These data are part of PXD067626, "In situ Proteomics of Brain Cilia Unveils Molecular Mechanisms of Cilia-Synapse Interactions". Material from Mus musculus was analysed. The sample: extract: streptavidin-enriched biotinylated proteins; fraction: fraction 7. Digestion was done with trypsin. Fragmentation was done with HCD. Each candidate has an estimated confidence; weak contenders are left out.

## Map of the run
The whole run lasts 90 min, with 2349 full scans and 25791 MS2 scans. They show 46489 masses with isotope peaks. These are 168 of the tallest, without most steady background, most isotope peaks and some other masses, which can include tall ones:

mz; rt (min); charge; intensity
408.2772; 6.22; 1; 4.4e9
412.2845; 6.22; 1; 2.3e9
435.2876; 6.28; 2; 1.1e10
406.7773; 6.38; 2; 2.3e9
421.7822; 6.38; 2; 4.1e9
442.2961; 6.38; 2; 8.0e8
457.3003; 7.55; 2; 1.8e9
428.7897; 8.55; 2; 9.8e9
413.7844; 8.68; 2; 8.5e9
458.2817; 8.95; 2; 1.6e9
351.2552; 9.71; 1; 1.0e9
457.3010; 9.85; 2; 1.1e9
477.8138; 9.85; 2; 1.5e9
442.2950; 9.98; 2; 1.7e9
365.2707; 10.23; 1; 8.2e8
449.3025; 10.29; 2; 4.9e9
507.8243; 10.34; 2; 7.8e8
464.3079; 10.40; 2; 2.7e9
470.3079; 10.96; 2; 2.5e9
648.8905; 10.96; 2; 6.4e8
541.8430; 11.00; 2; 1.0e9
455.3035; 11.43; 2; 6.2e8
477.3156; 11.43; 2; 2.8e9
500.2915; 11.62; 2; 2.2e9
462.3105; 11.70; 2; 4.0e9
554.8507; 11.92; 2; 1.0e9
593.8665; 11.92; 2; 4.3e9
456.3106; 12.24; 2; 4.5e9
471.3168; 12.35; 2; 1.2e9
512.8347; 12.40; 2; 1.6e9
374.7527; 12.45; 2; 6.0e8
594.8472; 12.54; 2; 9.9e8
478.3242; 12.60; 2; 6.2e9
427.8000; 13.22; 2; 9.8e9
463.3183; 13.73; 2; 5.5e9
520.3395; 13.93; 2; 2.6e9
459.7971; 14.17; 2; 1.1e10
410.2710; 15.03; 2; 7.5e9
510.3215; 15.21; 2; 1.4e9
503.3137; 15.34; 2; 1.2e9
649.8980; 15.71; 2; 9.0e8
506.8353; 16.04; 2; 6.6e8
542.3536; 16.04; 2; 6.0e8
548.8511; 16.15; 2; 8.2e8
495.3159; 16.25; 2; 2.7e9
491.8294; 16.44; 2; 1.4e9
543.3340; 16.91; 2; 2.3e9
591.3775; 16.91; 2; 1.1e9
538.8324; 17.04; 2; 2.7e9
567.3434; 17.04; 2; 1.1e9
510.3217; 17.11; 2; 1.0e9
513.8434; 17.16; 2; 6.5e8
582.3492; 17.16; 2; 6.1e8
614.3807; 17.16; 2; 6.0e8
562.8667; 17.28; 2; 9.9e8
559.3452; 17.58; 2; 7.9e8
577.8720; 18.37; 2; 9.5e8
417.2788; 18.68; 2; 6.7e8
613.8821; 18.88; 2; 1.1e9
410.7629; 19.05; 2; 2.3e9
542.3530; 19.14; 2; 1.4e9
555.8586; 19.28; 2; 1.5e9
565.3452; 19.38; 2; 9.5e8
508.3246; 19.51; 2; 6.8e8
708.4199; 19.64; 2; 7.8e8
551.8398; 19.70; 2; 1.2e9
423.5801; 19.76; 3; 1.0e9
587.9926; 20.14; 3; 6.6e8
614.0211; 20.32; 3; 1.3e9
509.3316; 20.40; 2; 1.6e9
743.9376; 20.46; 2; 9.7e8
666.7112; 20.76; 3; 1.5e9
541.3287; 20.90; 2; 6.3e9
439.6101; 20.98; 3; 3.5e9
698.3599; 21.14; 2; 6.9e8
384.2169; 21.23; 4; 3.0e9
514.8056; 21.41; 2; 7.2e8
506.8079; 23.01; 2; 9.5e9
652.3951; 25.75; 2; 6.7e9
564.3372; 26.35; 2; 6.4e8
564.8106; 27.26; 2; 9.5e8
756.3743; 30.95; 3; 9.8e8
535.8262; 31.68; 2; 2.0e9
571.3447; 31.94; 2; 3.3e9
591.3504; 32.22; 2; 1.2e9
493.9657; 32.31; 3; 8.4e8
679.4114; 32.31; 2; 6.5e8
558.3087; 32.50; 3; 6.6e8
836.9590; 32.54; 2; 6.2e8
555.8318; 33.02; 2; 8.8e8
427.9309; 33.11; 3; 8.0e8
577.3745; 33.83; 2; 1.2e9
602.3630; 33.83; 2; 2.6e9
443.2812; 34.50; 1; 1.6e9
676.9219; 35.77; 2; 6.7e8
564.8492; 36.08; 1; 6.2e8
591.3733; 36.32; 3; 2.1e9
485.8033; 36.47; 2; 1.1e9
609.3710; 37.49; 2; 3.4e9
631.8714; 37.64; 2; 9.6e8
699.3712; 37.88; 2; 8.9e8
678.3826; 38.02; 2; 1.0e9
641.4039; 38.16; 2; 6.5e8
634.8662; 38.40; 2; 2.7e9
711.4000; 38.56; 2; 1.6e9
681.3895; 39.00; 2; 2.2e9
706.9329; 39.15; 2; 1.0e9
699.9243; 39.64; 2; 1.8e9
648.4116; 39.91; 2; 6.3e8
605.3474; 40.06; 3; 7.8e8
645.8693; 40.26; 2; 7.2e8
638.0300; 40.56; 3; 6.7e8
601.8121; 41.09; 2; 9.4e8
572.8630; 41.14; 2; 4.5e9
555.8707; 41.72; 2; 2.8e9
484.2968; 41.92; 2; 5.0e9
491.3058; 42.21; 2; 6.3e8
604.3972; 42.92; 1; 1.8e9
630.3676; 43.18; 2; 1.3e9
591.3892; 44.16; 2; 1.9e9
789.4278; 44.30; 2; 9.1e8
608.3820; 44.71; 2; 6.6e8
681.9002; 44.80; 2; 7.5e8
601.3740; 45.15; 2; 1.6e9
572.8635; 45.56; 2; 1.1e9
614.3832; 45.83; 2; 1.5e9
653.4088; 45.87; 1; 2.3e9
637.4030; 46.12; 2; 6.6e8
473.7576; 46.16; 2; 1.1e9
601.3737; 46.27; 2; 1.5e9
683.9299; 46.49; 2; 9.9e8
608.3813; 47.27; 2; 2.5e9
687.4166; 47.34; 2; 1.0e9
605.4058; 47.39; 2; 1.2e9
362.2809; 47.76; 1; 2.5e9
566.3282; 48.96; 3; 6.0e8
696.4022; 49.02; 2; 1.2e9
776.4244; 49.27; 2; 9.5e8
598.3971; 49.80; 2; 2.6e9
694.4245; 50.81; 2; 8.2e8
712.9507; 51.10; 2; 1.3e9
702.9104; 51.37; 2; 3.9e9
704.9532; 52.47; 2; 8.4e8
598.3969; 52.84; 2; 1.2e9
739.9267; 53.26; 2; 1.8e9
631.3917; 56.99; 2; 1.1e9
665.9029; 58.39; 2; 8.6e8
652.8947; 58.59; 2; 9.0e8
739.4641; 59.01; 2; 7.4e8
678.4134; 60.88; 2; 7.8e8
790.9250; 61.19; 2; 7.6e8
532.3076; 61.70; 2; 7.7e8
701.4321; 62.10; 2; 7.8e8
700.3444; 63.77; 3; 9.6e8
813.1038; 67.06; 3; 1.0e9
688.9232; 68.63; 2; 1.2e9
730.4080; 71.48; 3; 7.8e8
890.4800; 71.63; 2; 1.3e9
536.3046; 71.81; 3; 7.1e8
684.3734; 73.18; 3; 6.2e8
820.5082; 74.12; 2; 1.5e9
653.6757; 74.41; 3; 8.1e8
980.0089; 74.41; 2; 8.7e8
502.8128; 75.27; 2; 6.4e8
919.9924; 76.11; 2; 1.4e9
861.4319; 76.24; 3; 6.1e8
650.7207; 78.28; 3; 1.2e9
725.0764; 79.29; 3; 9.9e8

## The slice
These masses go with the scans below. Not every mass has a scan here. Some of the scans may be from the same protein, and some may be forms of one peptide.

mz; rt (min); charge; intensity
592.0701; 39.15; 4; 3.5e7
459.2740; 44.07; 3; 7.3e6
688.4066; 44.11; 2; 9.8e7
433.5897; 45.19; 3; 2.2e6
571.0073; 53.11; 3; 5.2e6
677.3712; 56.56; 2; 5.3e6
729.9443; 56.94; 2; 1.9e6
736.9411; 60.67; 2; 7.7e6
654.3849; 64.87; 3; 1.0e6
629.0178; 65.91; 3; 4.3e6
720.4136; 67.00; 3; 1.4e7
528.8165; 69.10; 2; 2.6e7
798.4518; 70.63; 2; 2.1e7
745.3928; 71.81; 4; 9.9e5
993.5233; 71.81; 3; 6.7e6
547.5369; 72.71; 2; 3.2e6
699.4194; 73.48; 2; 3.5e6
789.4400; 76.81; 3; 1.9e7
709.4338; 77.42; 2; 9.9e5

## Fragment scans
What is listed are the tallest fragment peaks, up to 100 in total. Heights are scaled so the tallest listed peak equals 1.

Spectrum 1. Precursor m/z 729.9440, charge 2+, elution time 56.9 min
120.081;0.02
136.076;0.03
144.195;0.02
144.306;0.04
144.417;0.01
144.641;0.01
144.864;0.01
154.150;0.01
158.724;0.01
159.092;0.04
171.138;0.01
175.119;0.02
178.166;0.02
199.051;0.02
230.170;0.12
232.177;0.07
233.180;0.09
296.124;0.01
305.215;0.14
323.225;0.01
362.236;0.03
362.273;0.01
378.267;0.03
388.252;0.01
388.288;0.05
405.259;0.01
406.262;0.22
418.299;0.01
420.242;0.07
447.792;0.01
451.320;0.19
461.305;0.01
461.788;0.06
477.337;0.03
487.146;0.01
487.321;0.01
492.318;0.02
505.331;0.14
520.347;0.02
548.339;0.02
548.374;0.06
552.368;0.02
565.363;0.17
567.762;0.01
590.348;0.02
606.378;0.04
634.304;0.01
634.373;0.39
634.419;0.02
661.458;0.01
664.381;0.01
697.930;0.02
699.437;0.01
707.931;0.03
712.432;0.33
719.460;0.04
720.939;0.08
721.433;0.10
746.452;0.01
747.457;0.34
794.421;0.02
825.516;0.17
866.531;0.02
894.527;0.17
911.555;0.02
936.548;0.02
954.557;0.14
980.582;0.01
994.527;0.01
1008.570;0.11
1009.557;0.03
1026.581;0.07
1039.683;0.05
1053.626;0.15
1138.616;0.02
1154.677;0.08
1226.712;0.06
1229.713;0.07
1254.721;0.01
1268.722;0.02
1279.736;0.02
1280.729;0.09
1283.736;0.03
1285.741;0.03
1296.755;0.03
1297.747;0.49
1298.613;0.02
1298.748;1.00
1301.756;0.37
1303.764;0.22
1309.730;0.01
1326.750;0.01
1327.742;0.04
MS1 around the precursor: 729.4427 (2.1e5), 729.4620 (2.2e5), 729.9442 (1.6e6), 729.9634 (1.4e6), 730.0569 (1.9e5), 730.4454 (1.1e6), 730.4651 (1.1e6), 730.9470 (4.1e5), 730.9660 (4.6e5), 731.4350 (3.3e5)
Best hit: [TMTpro]-TVEIFNK[TMTpro]
How sure: very high, 99%
Identified fragments:
120.081 F immonium
305.215 cleaved tag
378.267 a(1)
406.262 b(1)
451.320 y(1)
477.337 a(2)
487.321 b(2)-H2O
505.331 b(2)
548.339 y(2)-NH3
565.363 y(2)
606.378 a(3)
634.373 b(3)
712.432 y(3)
719.460 a(4)
720.939 parent-H2O++
721.433 parent-NH3++
747.457 b(4)
825.516 y(4)
866.531 a(5)
894.527 b(5)
936.548 y(5)-H2O
954.557 y(5)
1008.570 b(6)
1053.626 y(6)

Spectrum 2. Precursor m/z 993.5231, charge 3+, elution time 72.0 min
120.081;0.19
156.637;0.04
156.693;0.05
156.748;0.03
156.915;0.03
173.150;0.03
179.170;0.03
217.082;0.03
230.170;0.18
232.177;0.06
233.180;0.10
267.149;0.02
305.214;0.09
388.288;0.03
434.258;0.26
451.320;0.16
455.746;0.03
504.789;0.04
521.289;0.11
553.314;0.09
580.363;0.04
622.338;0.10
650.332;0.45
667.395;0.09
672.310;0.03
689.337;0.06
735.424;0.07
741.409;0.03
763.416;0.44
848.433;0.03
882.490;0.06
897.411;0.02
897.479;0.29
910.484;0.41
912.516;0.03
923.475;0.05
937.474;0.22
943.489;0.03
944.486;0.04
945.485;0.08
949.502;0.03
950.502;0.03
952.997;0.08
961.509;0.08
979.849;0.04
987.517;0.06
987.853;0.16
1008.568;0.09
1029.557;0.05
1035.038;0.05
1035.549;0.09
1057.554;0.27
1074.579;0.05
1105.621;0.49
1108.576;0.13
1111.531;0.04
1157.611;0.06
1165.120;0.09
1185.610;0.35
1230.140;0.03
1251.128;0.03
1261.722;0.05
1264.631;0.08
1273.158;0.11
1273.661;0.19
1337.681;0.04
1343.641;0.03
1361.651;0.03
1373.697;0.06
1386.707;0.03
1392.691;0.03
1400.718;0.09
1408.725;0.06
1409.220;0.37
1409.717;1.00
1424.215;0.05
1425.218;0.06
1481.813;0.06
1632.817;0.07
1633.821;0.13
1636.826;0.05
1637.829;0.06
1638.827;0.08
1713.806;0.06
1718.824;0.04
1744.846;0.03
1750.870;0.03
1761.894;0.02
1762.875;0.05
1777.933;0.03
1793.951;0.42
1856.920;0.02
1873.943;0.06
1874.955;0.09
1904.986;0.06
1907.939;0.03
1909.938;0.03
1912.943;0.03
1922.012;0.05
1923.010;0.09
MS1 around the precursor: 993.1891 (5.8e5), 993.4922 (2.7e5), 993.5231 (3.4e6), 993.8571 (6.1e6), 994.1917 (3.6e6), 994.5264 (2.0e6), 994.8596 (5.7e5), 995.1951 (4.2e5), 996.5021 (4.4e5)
Best hit: [TMTpro]-ESEIFFQPSQGYRPPPFSEK[TMTpro]
How sure: very high, 99%
Identified fragments:
120.081 F immonium
217.082 internal SE
305.214 cleaved tag
434.258 b(1)
451.320 y(1)
504.789 y(6)++
521.289 b(2)
553.314 y(7)++
580.363 y(2)
622.338 a(3)
650.332 b(3)
667.395 y(3)
689.337 internal PSQGYR
735.424 a(4)
741.409 y(10)++
763.416 b(4)
882.490 a(5)
897.479 y(13)++
910.484 b(5)
937.474 b(13)++
952.997 y(14)-NH3++
961.509 y(14)++
987.517 parent-H2O+++
987.853 parent-NH3+++
1008.568 y(6)
1029.557 a(6)
1035.038 y(15)++
1035.549 y(15)++ isotope
1057.554 b(6)
1105.621 y(7)
1108.576 y(16)++
1157.611 a(7)
1165.120 y(17)++
1185.610 b(7)
1261.722 y(8)
1264.631 b(19)++
1273.158 y(19)++
1273.661 y(19)++ isotope
1481.813 y(10)
1793.951 y(13)
1856.920 b(13)-NH3
1873.943 b(13)
1874.955 b(13) isotope
1904.986 y(14)-NH3
1922.012 y(14)
1923.010 y(14) isotope

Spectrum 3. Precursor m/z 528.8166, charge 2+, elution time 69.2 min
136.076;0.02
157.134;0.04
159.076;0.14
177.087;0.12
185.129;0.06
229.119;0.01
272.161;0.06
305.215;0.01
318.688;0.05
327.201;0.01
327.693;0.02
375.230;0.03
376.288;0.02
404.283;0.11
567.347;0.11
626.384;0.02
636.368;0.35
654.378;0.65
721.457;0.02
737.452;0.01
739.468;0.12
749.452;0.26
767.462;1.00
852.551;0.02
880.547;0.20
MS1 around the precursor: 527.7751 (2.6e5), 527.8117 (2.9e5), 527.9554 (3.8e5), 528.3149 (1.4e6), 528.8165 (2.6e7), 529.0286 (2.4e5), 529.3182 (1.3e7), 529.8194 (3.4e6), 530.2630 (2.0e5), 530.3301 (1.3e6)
Best hit: [TMTpro]-VYSILAS
How sure: very high, 98%
Identified fragments:
136.076 Y immonium
157.134 internal LA-CO
159.076 y(2)-H2O
177.087 y(2)
185.129 internal LA
272.161 y(3)-H2O
305.215 cleaved tag
376.288 a(1)
404.283 b(1)
567.347 b(2)
626.384 a(3)
636.368 b(3)-H2O
654.378 b(3)
739.468 a(4)
749.452 b(4)-H2O
767.462 b(4)
852.551 a(5)
880.547 b(5)

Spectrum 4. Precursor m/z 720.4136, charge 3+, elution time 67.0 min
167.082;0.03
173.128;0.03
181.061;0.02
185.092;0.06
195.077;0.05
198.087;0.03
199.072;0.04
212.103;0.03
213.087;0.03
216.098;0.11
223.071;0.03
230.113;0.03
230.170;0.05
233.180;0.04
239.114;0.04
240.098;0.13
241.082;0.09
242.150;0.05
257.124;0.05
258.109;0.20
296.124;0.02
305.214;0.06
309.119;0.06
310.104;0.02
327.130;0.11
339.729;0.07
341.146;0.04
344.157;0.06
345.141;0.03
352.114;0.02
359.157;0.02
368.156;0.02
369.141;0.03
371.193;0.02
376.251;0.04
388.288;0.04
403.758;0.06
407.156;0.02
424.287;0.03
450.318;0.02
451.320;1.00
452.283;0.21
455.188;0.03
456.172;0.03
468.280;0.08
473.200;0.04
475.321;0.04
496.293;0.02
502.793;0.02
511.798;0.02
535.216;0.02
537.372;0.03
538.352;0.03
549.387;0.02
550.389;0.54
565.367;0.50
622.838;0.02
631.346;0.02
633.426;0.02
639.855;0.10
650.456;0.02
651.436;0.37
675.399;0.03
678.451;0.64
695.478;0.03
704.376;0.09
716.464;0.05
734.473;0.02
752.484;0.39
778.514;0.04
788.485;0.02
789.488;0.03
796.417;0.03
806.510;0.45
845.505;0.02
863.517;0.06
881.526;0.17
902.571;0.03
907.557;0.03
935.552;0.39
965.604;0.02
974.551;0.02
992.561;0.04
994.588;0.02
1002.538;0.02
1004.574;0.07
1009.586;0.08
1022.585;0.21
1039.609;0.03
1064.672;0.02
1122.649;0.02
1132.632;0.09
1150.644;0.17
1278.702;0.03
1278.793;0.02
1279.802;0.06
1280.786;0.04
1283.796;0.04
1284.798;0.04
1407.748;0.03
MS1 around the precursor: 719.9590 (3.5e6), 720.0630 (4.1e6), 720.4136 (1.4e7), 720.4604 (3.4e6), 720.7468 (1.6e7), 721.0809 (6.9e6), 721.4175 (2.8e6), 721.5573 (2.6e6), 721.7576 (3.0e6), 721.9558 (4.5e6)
Best hit: [TMTpro]-FLLQESQQETTVK[TMTpro]
How sure: very high, 99%
Identified fragments:
198.087 internal SQ-H2O
216.098 internal SQ
230.113 internal QE-CO
240.098 internal QE-H2O
242.150 internal LQ
257.124 internal QQ
258.109 internal QE
305.214 cleaved tag
327.130 internal QES-H2O
341.146 internal QET-H2O
344.157 internal SQQ
345.141 internal QES
359.157 internal QET
371.193 internal LQE
424.287 a(1)
451.320 y(1)
452.283 b(1)
473.200 internal QESQ
496.293 y(6)-H2O++
537.372 a(2)
550.389 y(2)
565.367 b(2)
633.426 y(3)-H2O
650.456 a(3)
651.436 y(3)
678.451 b(3)
734.473 y(4)-H2O
752.484 y(4)
778.514 a(4)
789.488 b(4)-NH3
806.510 b(4)
863.517 y(5)-H2O
881.526 y(5)
907.557 a(5)
935.552 b(5)
992.561 y(6)-NH3
994.588 a(6)
1004.574 b(6)-H2O
1009.586 y(6)
1022.585 b(6)
1122.649 a(7)
1132.632 b(7)-H2O
1150.644 b(7)
1278.702 b(8)
1407.748 b(9)

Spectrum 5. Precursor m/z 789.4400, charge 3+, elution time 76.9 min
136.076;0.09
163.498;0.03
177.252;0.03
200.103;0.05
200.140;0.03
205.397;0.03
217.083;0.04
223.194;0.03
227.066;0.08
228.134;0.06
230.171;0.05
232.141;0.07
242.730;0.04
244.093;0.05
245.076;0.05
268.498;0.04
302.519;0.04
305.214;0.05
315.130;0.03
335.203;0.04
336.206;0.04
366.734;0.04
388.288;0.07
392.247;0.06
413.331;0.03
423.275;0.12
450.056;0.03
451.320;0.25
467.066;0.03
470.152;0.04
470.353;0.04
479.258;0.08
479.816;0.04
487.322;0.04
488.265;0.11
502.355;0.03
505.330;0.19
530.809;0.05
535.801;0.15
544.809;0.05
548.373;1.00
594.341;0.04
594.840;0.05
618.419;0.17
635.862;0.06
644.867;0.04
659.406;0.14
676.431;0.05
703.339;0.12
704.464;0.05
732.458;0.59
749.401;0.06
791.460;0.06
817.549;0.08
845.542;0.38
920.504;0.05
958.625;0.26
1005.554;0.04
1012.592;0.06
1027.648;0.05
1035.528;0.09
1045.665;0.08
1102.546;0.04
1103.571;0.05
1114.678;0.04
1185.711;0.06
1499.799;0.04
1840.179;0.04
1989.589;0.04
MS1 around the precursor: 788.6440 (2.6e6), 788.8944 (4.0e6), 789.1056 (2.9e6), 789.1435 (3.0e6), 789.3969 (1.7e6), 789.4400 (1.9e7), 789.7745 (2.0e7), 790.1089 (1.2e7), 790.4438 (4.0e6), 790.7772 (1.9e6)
Best hit: [TMTpro]-SLINLLSSAQDEDQPK[TMTpro]
How sure: very high, 99%
Identified fragments:
200.103 internal AQ
200.140 internal IN-CO
217.083 internal DE-CO
227.066 internal DE-H2O
228.134 internal IN
244.093 internal QD
245.076 internal DE
305.214 cleaved tag
315.130 internal AQD
392.247 b(1)
451.320 y(1)
487.322 b(2)-H2O
505.330 b(2)
548.373 y(2)
618.419 b(3)
659.406 y(3)-NH3
676.431 y(3)
704.464 a(4)
732.458 b(4)
791.460 y(4)
817.549 a(5)
845.542 b(5)
920.504 y(5)
958.625 b(6)
1027.648 b(7)-H2O
1035.528 y(6)
1045.665 b(7)
1114.678 b(8)-H2O
1185.711 b(9)-H2O

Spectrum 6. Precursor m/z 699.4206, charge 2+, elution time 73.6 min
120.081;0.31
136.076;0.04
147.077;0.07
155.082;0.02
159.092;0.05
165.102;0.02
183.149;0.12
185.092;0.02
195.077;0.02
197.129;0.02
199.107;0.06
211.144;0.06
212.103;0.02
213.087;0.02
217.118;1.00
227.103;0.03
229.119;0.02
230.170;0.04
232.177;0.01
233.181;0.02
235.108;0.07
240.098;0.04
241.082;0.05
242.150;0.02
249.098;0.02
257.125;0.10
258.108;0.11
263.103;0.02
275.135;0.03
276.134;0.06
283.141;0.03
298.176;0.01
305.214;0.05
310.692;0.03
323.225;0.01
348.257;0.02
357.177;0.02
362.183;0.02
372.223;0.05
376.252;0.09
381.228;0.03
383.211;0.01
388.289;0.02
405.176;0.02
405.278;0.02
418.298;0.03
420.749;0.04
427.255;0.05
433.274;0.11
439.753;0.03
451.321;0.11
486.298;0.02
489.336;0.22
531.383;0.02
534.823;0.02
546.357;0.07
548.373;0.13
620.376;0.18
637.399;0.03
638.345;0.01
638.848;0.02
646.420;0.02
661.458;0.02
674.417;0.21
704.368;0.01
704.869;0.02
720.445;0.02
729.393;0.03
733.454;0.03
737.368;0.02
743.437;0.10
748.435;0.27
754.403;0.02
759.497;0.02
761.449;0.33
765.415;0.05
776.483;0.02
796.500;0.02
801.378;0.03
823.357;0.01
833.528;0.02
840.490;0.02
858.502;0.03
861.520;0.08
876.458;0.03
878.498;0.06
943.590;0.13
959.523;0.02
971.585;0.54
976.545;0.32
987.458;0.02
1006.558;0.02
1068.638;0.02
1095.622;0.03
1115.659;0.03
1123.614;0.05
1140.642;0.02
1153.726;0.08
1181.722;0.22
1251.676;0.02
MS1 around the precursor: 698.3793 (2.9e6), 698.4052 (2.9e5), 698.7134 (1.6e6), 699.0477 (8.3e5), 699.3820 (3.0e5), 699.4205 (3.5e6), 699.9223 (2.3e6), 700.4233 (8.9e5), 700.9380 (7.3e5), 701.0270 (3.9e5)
Best hit: [TMTpro]-QLQSPLPLPT
How sure: very high, 99%
Identified fragments:
183.149 internal PL-CO
185.092 internal SP
199.107 y(2)-H2O
211.144 internal PL
217.118 y(2)
242.150 internal LQ
298.176 internal SPL
305.214 cleaved tag
405.278 a(1)
427.255 y(4)
433.274 b(1)
546.357 b(2)
637.399 y(6)
646.420 a(3)
674.417 b(3)
733.454 a(4)
743.437 b(4)-H2O
761.449 b(4)
840.490 b(5)-H2O
858.502 b(5)
943.590 a(6)
971.585 b(6)
1068.638 b(7)
1153.726 a(8)
1181.722 b(8)

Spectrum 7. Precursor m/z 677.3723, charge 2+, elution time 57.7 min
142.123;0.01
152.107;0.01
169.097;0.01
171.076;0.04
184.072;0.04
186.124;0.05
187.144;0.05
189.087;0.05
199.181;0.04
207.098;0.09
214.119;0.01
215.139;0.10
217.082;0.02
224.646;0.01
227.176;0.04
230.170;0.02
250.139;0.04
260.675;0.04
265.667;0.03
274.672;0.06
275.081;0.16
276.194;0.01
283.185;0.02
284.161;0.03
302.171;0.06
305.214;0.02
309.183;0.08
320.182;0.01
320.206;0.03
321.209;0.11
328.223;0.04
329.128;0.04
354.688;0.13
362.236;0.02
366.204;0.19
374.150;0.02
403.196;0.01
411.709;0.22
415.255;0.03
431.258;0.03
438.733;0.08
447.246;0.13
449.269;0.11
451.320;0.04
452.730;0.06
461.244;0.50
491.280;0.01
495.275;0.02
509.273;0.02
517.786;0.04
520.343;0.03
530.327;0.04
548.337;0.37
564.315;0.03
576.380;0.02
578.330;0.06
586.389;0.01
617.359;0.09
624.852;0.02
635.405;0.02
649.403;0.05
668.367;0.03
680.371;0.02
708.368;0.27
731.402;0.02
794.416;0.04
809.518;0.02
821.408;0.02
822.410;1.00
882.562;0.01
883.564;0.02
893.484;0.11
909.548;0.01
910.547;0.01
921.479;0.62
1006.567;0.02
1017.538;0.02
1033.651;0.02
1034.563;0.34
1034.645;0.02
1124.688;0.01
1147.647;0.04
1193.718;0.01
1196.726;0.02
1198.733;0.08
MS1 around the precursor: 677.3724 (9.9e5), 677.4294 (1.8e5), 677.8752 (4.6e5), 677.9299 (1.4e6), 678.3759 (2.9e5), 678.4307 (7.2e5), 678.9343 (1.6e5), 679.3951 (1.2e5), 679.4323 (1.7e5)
Best hit: [TMTpro]-GSVC[Carbamidomethyl]NVLLTS
How sure: very high, 99%
Identified fragments:
186.124 internal NV-CO
187.144 internal LT-CO
189.087 y(2)-H2O
199.181 internal LL-CO
207.098 y(2)
214.119 internal NV
215.139 internal LT
227.176 internal LL
275.081 internal C[Carbamidomethyl]N
302.171 y(3)-H2O
305.214 cleaved tag
320.182 y(3)
328.223 internal LLT
362.236 b(1)
374.150 internal VC[Carbamidomethyl]N
415.255 y(4)-H2O
431.258 b(2)-H2O
449.269 b(2)
520.343 a(3)
530.327 b(3)-H2O
548.337 b(3)
668.367 parent-H2O++
680.371 a(4)
708.368 b(4)
794.416 a(5)
822.410 b(5)
893.484 a(6)
921.479 b(6)
1006.567 a(7)
1017.538 b(7)-NH3
1034.563 b(7)
1147.647 b(8)

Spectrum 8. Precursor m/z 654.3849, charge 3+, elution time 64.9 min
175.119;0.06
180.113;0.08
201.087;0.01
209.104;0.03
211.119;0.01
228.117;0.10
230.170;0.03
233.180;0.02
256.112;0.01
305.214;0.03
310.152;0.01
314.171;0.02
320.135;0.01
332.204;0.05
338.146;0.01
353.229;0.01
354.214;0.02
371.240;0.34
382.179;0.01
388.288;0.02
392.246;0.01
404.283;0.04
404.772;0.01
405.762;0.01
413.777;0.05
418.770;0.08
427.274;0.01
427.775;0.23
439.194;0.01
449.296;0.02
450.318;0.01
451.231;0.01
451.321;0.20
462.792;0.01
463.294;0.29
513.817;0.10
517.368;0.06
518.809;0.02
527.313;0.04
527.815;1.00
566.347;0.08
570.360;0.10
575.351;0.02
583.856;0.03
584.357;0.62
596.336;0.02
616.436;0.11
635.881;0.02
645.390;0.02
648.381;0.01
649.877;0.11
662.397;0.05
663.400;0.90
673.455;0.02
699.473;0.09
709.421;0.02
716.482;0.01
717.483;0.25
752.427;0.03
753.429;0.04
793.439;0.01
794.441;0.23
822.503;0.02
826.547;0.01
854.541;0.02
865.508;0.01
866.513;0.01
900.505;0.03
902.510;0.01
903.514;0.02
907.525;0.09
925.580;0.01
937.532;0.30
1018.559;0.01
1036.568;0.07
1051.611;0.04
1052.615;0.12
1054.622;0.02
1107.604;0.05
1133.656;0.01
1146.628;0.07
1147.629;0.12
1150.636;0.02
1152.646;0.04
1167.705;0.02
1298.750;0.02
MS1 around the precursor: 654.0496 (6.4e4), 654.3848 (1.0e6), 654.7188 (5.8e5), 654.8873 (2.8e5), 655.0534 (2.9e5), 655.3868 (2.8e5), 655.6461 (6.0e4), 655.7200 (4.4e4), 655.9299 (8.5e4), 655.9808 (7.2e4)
Best hit: [TMTpro]-VLVTHAELMPDK[TMTpro]
How sure: very high, 99%
Identified fragments:
201.087 internal AE
209.104 internal HA
305.214 cleaved tag
310.152 internal THA
314.171 internal AEL
320.135 internal HAE-H2O
332.204 y(3)++
338.146 internal HAE
404.283 b(1)
418.770 b(5)-H2O++
427.775 b(5)++
439.194 internal THAE
451.231 internal HAEL
451.321 y(1)
463.294 b(6)++
517.368 b(2)
518.809 b(7)-H2O++
527.815 b(7)++
566.347 y(2)
575.351 b(8)-H2O++
584.357 b(8)++
616.436 b(3)
645.390 y(3)-H2O
648.381 parent-H2O+++
649.877 b(9)++
663.400 y(3)
699.473 b(4)-H2O
717.483 b(4)
794.441 y(4)
826.547 a(5)
854.541 b(5)
907.525 y(5)
925.580 b(6)
1018.559 y(6)-H2O
1036.568 y(6)
1054.622 b(7)
1107.604 y(7)
1167.705 b(8)
1298.750 b(9)

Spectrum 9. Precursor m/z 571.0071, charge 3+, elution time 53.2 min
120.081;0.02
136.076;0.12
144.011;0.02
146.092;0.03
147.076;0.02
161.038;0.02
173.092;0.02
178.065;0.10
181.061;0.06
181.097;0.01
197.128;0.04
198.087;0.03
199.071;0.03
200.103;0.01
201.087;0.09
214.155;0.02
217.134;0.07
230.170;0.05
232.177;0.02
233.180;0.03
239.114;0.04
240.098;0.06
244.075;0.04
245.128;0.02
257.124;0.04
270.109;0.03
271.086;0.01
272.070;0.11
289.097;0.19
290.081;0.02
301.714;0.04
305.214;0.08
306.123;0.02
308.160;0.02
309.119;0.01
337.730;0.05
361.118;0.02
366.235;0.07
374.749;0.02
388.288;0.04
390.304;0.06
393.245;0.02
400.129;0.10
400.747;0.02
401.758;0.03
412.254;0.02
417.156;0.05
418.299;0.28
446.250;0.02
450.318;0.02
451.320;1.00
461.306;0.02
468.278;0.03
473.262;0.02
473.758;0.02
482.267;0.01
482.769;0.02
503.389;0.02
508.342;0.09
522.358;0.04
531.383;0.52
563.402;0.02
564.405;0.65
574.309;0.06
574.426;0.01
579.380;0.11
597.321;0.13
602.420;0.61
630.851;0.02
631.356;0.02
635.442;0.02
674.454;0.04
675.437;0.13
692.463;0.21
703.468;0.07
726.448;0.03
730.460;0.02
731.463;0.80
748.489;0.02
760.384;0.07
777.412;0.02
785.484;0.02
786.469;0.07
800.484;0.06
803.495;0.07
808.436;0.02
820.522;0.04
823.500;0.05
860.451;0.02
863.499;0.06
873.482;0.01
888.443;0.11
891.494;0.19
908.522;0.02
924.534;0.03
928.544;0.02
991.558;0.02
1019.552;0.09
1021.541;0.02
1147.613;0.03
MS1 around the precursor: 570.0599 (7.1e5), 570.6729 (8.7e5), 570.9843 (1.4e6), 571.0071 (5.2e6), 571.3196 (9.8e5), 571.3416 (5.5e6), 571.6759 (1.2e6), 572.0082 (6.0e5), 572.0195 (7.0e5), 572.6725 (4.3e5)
Best hit: [TMTpro]-LIAEC[Carbamidomethyl]QQLK[TMTpro]
How sure: very high, 99%
Identified fragments:
173.092 internal AE-CO
201.087 internal AE
257.124 internal QQ
272.070 internal EC[Carbamidomethyl]-H2O
289.097 internal C[Carbamidomethyl]Q
290.081 internal EC[Carbamidomethyl]
305.214 cleaved tag
361.118 internal AEC[Carbamidomethyl]
390.304 a(1)
417.156 internal C[Carbamidomethyl]QQ
418.299 b(1)
451.320 y(1)
482.267 y(5)-NH3++
503.389 a(2)
531.383 b(2)
564.405 y(2)
574.426 a(3)
602.420 b(3)
674.454 y(3)-H2O
675.437 y(3)-NH3
692.463 y(3)
703.468 a(4)
731.463 b(4)
803.495 y(4)-NH3
820.522 y(4)
863.499 a(5)
873.482 b(5)-H2O
891.494 b(5)
991.558 a(6)
1019.552 b(6)
1147.613 b(7)

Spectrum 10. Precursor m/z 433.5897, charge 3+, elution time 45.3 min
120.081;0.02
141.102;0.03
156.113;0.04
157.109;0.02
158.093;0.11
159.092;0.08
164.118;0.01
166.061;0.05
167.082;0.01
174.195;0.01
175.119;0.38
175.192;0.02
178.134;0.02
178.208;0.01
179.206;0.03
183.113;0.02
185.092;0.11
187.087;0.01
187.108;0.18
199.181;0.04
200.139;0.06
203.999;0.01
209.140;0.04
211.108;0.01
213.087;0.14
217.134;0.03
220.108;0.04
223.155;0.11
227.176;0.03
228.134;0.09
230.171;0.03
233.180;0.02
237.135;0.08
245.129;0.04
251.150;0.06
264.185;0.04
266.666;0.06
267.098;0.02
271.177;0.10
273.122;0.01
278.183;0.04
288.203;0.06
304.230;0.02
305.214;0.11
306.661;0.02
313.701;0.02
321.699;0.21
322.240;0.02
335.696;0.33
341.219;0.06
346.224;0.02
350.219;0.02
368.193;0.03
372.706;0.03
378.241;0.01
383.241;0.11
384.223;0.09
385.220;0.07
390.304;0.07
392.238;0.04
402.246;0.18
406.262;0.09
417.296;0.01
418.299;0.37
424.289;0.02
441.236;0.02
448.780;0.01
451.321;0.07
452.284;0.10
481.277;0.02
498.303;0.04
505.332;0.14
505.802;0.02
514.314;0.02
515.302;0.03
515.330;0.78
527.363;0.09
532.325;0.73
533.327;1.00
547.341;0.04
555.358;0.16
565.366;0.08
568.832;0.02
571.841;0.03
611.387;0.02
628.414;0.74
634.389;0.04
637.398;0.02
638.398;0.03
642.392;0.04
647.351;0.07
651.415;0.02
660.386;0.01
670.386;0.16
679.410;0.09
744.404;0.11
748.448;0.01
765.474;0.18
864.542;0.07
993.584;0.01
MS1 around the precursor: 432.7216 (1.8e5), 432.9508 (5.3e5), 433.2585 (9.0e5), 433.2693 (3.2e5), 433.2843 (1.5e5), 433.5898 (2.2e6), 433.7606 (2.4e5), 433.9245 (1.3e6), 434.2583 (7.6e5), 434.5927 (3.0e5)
Best hit: [TMTpro]-LHPDPFLR
How sure: very high, 99%
Identified fragments:
120.081 F immonium
157.109 y(1)-H2O
158.093 y(1)-NH3
175.119 y(1)
266.666 y(4)++
271.177 y(2)-NH3
278.183 b(2)++
288.203 y(2)
305.214 cleaved tag
372.706 y(6)++
384.223 b(4)++
390.304 a(1)
418.299 b(1)
441.236 y(7)++
514.314 y(4)-H2O
515.302 y(4)-NH3
527.363 a(2)
532.325 y(4)
555.358 b(2)
647.351 y(5)
744.404 y(6)

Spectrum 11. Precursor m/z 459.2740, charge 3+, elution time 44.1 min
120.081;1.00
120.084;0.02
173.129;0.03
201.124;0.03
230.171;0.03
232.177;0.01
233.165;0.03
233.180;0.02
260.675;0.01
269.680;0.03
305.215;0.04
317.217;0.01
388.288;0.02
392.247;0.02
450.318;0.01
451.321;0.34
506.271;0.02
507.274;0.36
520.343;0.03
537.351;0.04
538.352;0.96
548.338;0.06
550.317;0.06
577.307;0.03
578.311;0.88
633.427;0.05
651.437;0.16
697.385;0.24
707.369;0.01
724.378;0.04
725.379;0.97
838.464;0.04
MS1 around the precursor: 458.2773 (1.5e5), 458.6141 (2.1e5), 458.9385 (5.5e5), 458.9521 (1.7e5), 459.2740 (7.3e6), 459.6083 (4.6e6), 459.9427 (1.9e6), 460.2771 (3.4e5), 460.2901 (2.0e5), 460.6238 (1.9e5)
Best hit: [TMTpro]-SDAFLSK[TMTpro]
How sure: very high, 99%
Identified fragments:
120.081 F immonium
173.129 internal LS-CO
201.124 internal LS
260.675 y(2)-H2O++
269.680 y(2)++
305.215 cleaved tag
317.217 y(3)-H2O++
392.247 b(1)
451.321 y(1)
507.274 b(2)
520.343 y(2)-H2O
538.352 y(2)
550.317 a(3)
578.311 b(3)
633.427 y(3)-H2O
651.437 y(3)
697.385 a(4)
707.369 b(4)-H2O
725.379 b(4)
838.464 b(5)

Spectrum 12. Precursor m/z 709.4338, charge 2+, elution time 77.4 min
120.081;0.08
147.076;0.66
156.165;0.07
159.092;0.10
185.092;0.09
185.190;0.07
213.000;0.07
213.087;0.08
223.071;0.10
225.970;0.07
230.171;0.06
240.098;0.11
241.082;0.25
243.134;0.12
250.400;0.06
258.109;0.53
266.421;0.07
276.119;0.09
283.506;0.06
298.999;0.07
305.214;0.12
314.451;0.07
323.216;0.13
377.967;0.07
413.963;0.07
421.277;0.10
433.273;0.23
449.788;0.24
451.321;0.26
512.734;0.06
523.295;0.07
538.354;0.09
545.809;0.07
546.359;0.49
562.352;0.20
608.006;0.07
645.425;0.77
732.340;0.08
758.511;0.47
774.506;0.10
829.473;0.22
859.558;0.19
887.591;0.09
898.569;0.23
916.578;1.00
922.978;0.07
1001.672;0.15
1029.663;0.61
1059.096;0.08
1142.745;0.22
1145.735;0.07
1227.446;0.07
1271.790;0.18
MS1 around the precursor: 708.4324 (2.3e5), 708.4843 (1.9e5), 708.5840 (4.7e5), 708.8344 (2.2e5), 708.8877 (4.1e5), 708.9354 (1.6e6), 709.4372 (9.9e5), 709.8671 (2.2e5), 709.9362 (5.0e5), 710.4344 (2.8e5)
Best hit: [TMTpro]-QIVLTGILEQ
How sure: very high, 99%
Identified fragments:
147.076 y(1)
243.134 internal LE
258.109 y(2)-H2O
276.119 y(2)
305.214 cleaved tag
433.273 b(1)
546.359 b(2)
645.425 b(3)
758.511 b(4)
859.558 b(5)
898.569 b(6)-H2O
916.578 b(6)
1001.672 a(7)
1029.663 b(7)
1142.745 b(8)
1271.790 b(9)

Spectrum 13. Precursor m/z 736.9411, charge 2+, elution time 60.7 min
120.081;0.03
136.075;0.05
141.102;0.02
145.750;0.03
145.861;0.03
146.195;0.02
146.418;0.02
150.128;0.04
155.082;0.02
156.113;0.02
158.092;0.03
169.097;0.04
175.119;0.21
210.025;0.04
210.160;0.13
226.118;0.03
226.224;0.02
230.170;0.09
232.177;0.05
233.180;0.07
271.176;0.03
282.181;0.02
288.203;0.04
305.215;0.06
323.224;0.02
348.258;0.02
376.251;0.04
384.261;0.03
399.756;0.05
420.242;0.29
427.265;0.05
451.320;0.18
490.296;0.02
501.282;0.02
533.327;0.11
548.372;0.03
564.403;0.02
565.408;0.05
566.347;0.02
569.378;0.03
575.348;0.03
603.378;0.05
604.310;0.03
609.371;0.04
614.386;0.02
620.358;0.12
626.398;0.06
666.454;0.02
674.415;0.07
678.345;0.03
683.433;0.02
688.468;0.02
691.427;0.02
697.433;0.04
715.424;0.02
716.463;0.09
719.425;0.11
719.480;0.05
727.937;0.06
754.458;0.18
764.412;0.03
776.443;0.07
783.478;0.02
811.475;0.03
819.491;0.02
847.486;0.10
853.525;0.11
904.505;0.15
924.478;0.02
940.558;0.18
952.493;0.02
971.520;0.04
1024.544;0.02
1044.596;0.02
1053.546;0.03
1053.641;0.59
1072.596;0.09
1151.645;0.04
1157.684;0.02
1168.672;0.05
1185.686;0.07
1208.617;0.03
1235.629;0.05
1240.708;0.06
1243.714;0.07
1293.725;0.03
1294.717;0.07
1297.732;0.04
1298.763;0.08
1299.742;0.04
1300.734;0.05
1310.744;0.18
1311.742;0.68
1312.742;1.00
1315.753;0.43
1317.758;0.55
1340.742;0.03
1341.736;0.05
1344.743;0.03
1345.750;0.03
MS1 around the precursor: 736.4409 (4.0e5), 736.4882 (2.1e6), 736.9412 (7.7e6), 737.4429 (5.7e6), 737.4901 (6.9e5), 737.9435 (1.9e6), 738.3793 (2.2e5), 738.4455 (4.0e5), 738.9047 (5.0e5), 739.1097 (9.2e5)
Best hit: [TMTpro]-DLSVGAGPAILR
How sure: very high, 99%
Identified fragments:
158.092 y(1)-NH3
175.119 y(1)
226.118 internal AGP
271.176 y(2)-NH3
282.181 internal PAI
288.203 y(2)
305.215 cleaved tag
384.261 y(3)-NH3
420.242 b(1)
427.265 y(9)++
533.327 b(2)
569.378 y(5)
609.371 y(6)-NH3
620.358 b(3)
626.398 y(6)
691.427 a(4)
697.433 y(7)
719.425 b(4)
727.937 parent-H2O++
754.458 y(8)
776.443 b(5)
819.491 a(6)
847.486 b(6)
853.525 y(9)
904.505 b(7)
940.558 y(10)
1044.596 a(9)
1053.641 y(11)
1072.596 b(9)
1157.684 a(10)
1185.686 b(10)
1298.763 b(11)

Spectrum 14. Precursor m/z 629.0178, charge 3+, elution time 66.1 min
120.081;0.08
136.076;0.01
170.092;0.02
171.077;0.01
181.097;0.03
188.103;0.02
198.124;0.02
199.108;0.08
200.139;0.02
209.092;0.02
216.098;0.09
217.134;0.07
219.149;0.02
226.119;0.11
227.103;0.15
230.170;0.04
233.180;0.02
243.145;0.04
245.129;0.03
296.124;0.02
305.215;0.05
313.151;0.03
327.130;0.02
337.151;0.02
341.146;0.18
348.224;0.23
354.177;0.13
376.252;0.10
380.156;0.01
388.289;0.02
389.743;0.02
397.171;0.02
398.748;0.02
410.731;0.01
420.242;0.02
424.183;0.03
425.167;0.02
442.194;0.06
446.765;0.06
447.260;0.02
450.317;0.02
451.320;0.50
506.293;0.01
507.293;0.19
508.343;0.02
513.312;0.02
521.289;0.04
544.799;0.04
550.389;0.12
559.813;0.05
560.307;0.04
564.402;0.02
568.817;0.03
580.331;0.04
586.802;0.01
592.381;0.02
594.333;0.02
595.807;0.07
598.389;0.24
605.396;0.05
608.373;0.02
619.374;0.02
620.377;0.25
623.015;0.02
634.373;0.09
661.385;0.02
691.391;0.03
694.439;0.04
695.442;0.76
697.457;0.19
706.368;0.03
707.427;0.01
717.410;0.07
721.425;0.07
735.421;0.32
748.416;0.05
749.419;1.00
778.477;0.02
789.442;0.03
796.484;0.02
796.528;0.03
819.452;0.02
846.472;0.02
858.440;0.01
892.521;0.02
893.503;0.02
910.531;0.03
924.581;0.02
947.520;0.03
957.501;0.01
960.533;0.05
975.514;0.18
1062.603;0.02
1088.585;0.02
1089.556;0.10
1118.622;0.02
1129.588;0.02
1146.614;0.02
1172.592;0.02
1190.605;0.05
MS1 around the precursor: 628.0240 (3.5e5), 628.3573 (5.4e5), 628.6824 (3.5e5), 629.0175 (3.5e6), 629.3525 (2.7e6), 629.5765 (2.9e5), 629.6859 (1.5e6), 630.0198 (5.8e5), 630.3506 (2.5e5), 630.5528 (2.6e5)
Best hit: [TMTpro]-AMLEPENTPFK[TMTpro]
How sure: very high, 99%
Identified fragments:
120.081 F immonium
181.097 internal TP-H2O
188.103 internal NT-CO
199.108 internal TP
209.092 internal EP-H2O
216.098 internal NT
217.134 internal PF-CO
227.103 internal EP
245.129 internal PF
305.215 cleaved tag
313.151 internal NTP
341.146 internal PEN
348.224 y(3)++
376.252 b(1)
389.743 y(4)-H2O++
398.748 y(4)++
442.194 internal PENT
446.765 y(5)-H2O++
447.260 y(5)-NH3++
451.320 y(1)
507.293 b(2)
559.813 y(7)-H2O++
560.307 y(7)-NH3++
568.817 y(7)++
592.381 a(3)
598.389 y(2)
620.377 b(3)
623.015 parent-H2O+++
695.442 y(3)
721.425 a(4)
749.419 b(4)
778.477 y(4)-H2O
796.484 y(4)
846.472 b(5)
892.521 y(5)-H2O
893.503 y(5)-NH3
910.531 y(5)
947.520 a(6)
957.501 b(6)-H2O
975.514 b(6)
1089.556 b(7)
1118.622 y(7)-H2O
1172.592 b(8)-H2O
1190.605 b(8)
Further peaks fit a co-eluting peptide: [TMTpro]-DTITPQQVFVK[TMTpro], charge 3, m/z 628.71; its peaks: b(2) 521.289, y(2) 550.389, b(3) 634.373, y(3) 697.457, b(4) 735.421, y(4) 796.528, y(5) 924.581, b(6) 960.533, b(7) 1088.585

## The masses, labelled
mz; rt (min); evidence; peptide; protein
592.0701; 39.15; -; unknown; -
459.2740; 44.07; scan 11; [TMTpro]-SDAFLSK[TMTpro]; Dmxl2
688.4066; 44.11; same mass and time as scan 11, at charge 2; [TMTpro]-SDAFLSK[TMTpro]; Dmxl2
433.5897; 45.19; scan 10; [TMTpro]-LHPDPFLR; Dmxl2
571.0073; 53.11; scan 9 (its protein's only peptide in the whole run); [TMTpro]-LIAEC[Carbamidomethyl]QQLK[TMTpro]; Sik3 (rests on one peptide)
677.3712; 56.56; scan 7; [TMTpro]-GSVC[Carbamidomethyl]NVLLTS; Dmxl2
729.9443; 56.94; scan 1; [TMTpro]-TVEIFNK[TMTpro]; Vps35
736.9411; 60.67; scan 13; [TMTpro]-DLSVGAGPAILR; Dmxl2
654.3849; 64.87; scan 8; [TMTpro]-VLVTHAELMPDK[TMTpro]; Dmxl2
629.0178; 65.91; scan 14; [TMTpro]-AMLEPENTPFK[TMTpro]; Dmxl2
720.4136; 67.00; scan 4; [TMTpro]-FLLQESQQETTVK[TMTpro]; Dmxl2
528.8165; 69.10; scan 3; [TMTpro]-VYSILAS; Wdr1
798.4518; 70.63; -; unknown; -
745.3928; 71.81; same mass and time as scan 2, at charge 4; [TMTpro]-ESEIFFQPSQGYRPPPFSEK[TMTpro]; Dmxl2
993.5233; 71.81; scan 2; [TMTpro]-ESEIFFQPSQGYRPPPFSEK[TMTpro]; Dmxl2
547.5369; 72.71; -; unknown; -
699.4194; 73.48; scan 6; [TMTpro]-QLQSPLPLPT; Dmxl2
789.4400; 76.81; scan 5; [TMTpro]-SLINLLSSAQDEDQPK[TMTpro]; Dmxl2
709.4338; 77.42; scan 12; [TMTpro]-QIVLTGILEQ; Vps35

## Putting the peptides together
- Scans 1 and 12: 2 peptides of Vacuolar protein sorting-associated protein 35 (Vps35, Q9EQH3). These scans cover residues 240-249 and 376-382 of its 796 residues.
- Scans 2, 4, 5, 6, 7, 8, 10, 11, 13 and 14: 10 peptides of DmX-like protein 2 (Dmxl2, Q8BPN8). These scans cover residues 250-259, 327-338, 873-892, 1152-1158, 1790-1797, 2176-2198, 2319-2334, 2574-2585 and 2588-2598 of its 3032 residues.